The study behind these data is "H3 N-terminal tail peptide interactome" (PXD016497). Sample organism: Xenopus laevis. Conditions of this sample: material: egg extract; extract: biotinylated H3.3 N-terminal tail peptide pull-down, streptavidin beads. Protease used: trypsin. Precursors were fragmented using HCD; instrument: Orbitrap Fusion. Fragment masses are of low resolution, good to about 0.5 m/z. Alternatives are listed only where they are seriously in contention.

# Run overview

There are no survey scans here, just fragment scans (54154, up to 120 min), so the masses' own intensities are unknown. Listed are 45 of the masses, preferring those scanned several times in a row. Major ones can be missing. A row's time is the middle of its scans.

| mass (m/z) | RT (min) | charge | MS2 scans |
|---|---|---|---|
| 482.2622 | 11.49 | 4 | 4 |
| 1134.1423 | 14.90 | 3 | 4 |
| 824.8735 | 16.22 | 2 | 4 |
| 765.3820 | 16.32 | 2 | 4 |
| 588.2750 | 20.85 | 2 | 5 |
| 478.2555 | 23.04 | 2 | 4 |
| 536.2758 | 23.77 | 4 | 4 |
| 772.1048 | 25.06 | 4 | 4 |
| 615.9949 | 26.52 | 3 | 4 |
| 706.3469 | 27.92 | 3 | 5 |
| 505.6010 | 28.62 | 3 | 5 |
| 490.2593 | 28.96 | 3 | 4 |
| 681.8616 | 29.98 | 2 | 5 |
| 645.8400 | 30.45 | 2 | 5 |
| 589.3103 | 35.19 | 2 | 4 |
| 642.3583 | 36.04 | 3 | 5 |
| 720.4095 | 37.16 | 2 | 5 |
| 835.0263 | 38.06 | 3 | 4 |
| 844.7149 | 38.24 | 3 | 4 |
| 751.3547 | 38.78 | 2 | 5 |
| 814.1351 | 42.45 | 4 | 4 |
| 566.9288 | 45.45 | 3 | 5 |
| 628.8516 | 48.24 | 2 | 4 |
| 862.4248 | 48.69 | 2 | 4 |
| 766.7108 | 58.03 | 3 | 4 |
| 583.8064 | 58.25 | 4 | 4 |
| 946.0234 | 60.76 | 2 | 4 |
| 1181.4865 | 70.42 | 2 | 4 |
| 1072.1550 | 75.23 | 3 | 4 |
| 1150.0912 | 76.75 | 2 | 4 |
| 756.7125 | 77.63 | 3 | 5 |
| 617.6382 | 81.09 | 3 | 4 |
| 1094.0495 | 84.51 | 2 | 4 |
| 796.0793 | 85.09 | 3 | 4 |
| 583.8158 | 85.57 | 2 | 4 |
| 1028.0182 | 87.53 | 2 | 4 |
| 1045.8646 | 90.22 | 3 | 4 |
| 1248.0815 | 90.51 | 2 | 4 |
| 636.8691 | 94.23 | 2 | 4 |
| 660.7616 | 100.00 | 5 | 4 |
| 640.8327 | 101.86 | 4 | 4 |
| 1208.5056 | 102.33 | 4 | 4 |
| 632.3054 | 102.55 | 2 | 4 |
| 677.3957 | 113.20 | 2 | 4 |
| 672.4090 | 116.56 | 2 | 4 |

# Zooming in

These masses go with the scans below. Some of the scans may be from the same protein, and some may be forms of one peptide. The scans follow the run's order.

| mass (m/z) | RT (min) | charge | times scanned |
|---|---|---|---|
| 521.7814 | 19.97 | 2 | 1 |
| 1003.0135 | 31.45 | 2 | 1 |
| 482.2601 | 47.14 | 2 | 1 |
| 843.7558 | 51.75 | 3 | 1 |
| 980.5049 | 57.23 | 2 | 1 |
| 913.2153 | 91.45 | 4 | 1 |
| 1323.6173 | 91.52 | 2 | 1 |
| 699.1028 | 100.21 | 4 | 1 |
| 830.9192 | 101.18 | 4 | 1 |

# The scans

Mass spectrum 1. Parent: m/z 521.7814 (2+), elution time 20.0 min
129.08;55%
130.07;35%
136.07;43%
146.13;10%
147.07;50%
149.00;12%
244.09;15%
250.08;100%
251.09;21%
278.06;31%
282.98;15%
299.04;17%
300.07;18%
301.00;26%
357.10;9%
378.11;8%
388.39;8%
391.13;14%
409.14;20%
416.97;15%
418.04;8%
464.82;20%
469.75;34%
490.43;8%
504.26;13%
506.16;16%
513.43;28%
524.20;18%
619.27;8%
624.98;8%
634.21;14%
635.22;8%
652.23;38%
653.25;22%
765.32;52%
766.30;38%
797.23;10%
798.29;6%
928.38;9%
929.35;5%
Possible identities:
#1 NYIKDYVK [99%]
Source protein: Translationally-controlled tumor protein homolog (tpt1, Q7ZYF2)
Peak labels: 129.08 -> y_1-H2O | 136.07 -> imm. Y | 147.07 -> y_1 | 250.08 -> a_2 | 278.06 -> b_2 | 391.13 -> b_3 | 409.14 -> y_3 | 464.82 -> y_7^2+ | 506.16 -> y_4-H2O | 524.20 -> y_4 | 634.21 -> b_5 | 652.23 -> y_5 | 765.32 -> y_6 | 797.23 -> b_6 | 798.29 -> b_6 13C | 928.38 -> y_7 | 929.35 -> y_7 13C

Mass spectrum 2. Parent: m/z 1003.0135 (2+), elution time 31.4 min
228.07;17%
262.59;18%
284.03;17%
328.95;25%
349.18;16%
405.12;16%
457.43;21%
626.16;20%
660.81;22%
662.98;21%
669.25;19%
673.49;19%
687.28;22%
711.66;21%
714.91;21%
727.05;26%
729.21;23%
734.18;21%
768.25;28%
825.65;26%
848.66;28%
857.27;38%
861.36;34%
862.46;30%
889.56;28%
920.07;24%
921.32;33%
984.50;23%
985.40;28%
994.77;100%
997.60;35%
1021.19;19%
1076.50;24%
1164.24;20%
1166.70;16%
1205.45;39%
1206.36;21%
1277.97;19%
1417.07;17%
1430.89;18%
Possible identities:
#1 NLTLTEKENTPSTLNSSR [90%]
Source protein: ribonucleoside-diphosphate reductase (rrm2b.S, Q8AVY2)
Peak labels: 228.07 -> b_2 | 328.95 -> b_3 | 349.18 -> y_3 | 861.36 -> y_8 | 889.56 -> y_16^2+ | 994.77 -> prec-NH3^2+ | 1076.50 -> y_10 | 1205.45 -> y_11 | 1206.36 -> y_11 13C

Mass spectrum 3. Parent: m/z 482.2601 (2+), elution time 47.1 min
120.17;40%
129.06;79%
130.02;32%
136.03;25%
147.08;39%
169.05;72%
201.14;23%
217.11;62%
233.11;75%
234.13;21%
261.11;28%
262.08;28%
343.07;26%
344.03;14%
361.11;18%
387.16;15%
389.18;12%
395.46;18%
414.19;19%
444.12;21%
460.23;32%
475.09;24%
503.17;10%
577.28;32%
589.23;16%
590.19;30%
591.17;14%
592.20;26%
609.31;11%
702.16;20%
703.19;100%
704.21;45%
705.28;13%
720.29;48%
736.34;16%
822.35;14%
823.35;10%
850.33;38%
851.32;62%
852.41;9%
Possible identities:
#1 IFLDNVDK [99%]
Source protein: ADP/ATP translocase (slc25a5.L, Q9I9M9)
Peak labels: 120.17 -> imm. F | 129.06 -> y_1-H2O | 147.08 -> y_1 | 233.11 -> a_2 | 261.11 -> b_2 | 262.08 -> y_2 | 343.07 -> y_3-H2O or y_6-H2O^2+ | 361.11 -> y_3 | 475.09 -> y_4 | 590.19 -> y_5 | 591.17 -> y_5 13C | 702.16 -> b_6 | 703.19 -> y_6 | 704.21 -> y_6 13C | 850.33 -> y_7

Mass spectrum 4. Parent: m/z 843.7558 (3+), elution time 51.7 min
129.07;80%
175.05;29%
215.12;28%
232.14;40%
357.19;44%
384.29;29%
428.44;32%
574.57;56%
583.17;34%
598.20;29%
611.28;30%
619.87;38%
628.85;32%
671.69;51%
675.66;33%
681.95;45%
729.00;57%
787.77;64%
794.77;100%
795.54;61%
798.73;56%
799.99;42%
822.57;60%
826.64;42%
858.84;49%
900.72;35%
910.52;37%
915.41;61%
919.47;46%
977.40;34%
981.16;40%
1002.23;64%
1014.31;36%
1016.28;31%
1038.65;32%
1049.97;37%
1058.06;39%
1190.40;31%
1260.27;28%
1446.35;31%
Possible identities:
#1 QSAQLTALAAQQQAAEETDKVN[Deamidated]GR [90%]
Source protein: Synapse-associated protein 1 (syap1.L, Q6IR97)
Peak labels: 175.05 -> y_1 | 215.12 -> y_2-NH3 | 232.14 -> y_2 | 574.57 -> y_5 | 598.20 -> b_12-NH3^2+ | 611.28 -> b_6-H2O | 787.77 -> y_14^2+ | 858.84 -> y_16^2+ | 915.41 -> y_17^2+ | 919.47 -> y_8 | 1058.06 -> y_20^2+ | 1190.40 -> y_11

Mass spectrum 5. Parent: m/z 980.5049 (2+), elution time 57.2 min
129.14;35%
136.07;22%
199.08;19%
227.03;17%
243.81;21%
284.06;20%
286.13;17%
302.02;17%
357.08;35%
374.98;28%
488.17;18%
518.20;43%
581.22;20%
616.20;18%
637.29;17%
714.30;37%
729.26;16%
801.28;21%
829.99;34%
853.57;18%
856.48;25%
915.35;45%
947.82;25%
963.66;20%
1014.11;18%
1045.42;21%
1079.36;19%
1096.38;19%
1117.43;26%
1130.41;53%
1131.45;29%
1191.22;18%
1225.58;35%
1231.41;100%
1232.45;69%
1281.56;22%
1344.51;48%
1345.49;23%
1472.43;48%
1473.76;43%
Possible identities:
#1 SSSLIQLTSQNSPVSQQR [99%]
Source protein: Cleavage and polyadenylation specificity factor subunit 4 (cpsf4, Q6DJP7)
Peak labels: 357.08 -> b_4-H2O | 374.98 -> b_4 | 488.17 -> b_5 | 518.20 -> y_4 | 616.20 -> b_6 | 714.30 -> y_6 | 729.26 -> b_7 | 801.28 -> y_7 | 915.35 -> y_8 | 1045.42 -> b_10 | 1130.41 -> y_10 | 1131.45 -> y_10 13C | 1231.41 -> y_11 | 1232.45 -> y_11 13C | 1344.51 -> y_12 | 1345.49 -> y_12 13C | 1472.43 -> y_13

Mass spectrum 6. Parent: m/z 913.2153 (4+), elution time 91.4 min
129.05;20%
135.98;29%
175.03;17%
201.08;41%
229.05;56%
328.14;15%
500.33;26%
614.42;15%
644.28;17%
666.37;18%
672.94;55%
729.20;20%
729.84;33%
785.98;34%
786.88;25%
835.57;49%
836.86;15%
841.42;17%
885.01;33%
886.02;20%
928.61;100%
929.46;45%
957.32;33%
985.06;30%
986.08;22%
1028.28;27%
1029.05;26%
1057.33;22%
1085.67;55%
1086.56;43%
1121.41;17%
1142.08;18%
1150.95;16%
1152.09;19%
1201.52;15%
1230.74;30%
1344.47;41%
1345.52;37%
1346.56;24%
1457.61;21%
Possible identities:
#1 VEVETGKDVYAGTMNSISVVLIGSGGESQKNPLDR [99%]
Source protein: Arachidonate 12-lipoxygenase, 12R type S homeolog (alox12b.S, Q5FWK8)
Peak labels: 135.98 -> imm. Y | 175.03 -> y_1 | 201.08 -> a_2 | 229.05 -> b_2 | 328.14 -> b_3 | 500.33 -> y_4 | 614.42 -> y_5 | 644.28 -> y_12^2+ | 666.37 -> b_13-H2O^2+ | 672.94 -> y_13^2+ | 729.20 -> y_14^2+ | 785.98 -> y_15^2+ | 835.57 -> y_16^2+ | 841.42 -> b_16^2+ or b_8-NH3 | 885.01 -> y_17^2+ | 928.61 -> y_18^2+ | 957.32 -> y_8 or b_9 | 985.06 -> y_19^2+ | 1028.28 -> y_20^2+ | 1085.67 -> y_21^2+ | 1142.08 -> y_22-H2O^2+ | 1150.95 -> y_22^2+ | 1201.52 -> y_23^2+ | 1344.47 -> y_13 | 1345.52 -> y_13 13C | 1457.61 -> y_14

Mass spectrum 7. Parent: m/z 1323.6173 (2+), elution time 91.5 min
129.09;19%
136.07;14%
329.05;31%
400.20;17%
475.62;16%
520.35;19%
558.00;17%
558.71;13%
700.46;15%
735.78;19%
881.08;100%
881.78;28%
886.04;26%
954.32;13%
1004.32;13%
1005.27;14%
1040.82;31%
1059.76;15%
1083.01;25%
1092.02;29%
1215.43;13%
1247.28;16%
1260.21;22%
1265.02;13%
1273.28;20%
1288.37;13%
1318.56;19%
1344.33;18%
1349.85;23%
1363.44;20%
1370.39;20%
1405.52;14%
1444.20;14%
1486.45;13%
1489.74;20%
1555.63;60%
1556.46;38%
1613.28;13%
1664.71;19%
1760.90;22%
Possible identities:
#1 AQEAEPEMPPYDETTQALIDAAQK [60%]
Source protein: Glucosidase 2 subunit beta (prkcsh.S, Q6GLZ2), if the peptide is right
Peak labels: 129.09 -> y_1-H2O | 136.07 -> imm. Y | 329.05 -> b_3 | 400.20 -> b_4 | 881.08 -> y_16^2+ | 886.04 -> b_8 | 1059.76 -> y_19^2+ | 1215.43 -> a_11 | 1288.37 -> y_23^2+ or y_12 | 1760.90 -> y_16

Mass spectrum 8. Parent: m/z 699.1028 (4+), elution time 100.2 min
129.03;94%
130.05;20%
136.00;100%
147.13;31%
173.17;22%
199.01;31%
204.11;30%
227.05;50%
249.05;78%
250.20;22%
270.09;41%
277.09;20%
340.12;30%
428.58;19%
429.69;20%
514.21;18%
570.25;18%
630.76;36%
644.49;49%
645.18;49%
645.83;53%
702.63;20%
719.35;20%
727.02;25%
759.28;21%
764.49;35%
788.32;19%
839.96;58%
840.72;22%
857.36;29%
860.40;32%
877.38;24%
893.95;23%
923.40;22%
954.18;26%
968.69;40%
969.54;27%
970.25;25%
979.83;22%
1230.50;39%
Possible identities:
#1 YLPELMAEKDSLDPSFTHAMSLLGK [99%]
Source protein: KH domain-containing, RNA-binding, signal transduction-associated protein 1 (XELAEV_18015216mg, A0A974HVR4)
Peak labels: 129.03 -> y_1-H2O | 136.00 -> imm. Y | 147.13 -> y_1 | 204.11 -> y_2 | 249.05 -> a_2 | 277.09 -> b_2 | 645.18 -> y_12^2+ | 702.63 -> y_13^2+ | 719.35 -> y_7 | 727.02 -> y_20^3+ | 759.28 -> y_14^2+ | 764.49 -> y_21^3+ | 839.96 -> y_23^3+ | 860.40 -> y_16^2+

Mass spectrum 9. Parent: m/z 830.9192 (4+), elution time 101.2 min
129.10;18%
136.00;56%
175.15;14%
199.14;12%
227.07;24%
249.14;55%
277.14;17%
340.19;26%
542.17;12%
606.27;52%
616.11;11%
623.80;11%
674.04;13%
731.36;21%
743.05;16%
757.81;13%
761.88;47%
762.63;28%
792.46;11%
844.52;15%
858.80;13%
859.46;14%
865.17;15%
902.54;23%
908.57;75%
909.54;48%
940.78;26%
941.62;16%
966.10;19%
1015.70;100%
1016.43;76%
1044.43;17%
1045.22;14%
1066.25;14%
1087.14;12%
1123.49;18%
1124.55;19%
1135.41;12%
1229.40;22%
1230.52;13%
Compared with scan 8, the neutral mass is about 527.27 Da heavier. Shared peaks include scan 8's b_2. Shifted by that mass, divided by the ion's charge: that scan's y_2 to 731.36 (y_6 here), y_12^2+ to 908.57 (y_16^2+ here), y_13^2+ to 966.10 (y_17^2+ here), y_20^3+ to 902.54 (y_24^3+ here), y_23^3+ to 1015.70 (y_27^3+ here).
Possible identities:
#1 YLPELMAEKDSLDPSFTHAMSLLGKEIER [99%]
Source protein: KH domain-containing, RNA-binding, signal transduction-associated protein 1 (XELAEV_18015216mg, A0A974HVR4)
Peak labels: 136.00 -> imm. Y | 175.15 -> y_1 | 249.14 -> a_2 | 277.14 -> b_2 | 606.27 -> y_16^3+ | 616.11 -> b_5 | 623.80 -> y_11^2+ | 731.36 -> y_6 | 743.05 -> y_13^2+ | 844.52 -> y_7 | 902.54 -> y_24^3+ | 908.57 -> y_16^2+ | 966.10 -> y_17^2+ | 1015.70 -> y_27^3+ | 1044.43 -> y_9 | 1066.25 -> y_19^2+ | 1123.49 -> y_20^2+

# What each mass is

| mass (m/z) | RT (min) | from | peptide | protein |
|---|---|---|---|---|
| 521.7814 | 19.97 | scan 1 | NYIKDYVK | tpt1 |
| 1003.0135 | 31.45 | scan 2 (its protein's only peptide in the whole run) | NLTLTEKENTPSTLNSSR | rrm2b.S (rests on one peptide) |
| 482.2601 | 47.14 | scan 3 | IFLDNVDK | slc25a5.L |
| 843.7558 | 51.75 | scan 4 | QSAQLTALAAQQQAAEETDKVN[Deamidated]GR | syap1.L |
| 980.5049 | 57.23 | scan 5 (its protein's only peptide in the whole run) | SSSLIQLTSQNSPVSQQR | cpsf4 (rests on one peptide) |
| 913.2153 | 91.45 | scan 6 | VEVETGKDVYAGTMNSISVVLIGSGGESQKNPLDR | alox12b.S |
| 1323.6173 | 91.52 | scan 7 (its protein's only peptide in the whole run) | AQEAEPEMPPYDETTQALIDAAQK (uncertain) | prkcsh.S, if the peptide is right (rests on one peptide) |
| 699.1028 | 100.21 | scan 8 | YLPELMAEKDSLDPSFTHAMSLLGK | KH domain-containing, RNA-binding, signal transduction-associated protein 1 (A0A974HVR4) |
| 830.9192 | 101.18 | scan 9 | YLPELMAEKDSLDPSFTHAMSLLGKEIER | KH domain-containing, RNA-binding, signal transduction-associated protein 1 (A0A974HVR4) |

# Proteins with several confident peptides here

- Scans 8 and 9: 2 peptides of KH domain-containing, RNA-binding, signal transduction-associated protein 1 (XELAEV_18015216mg, A0A974HVR4). These scans cover residues 7-35 of its 360 residues.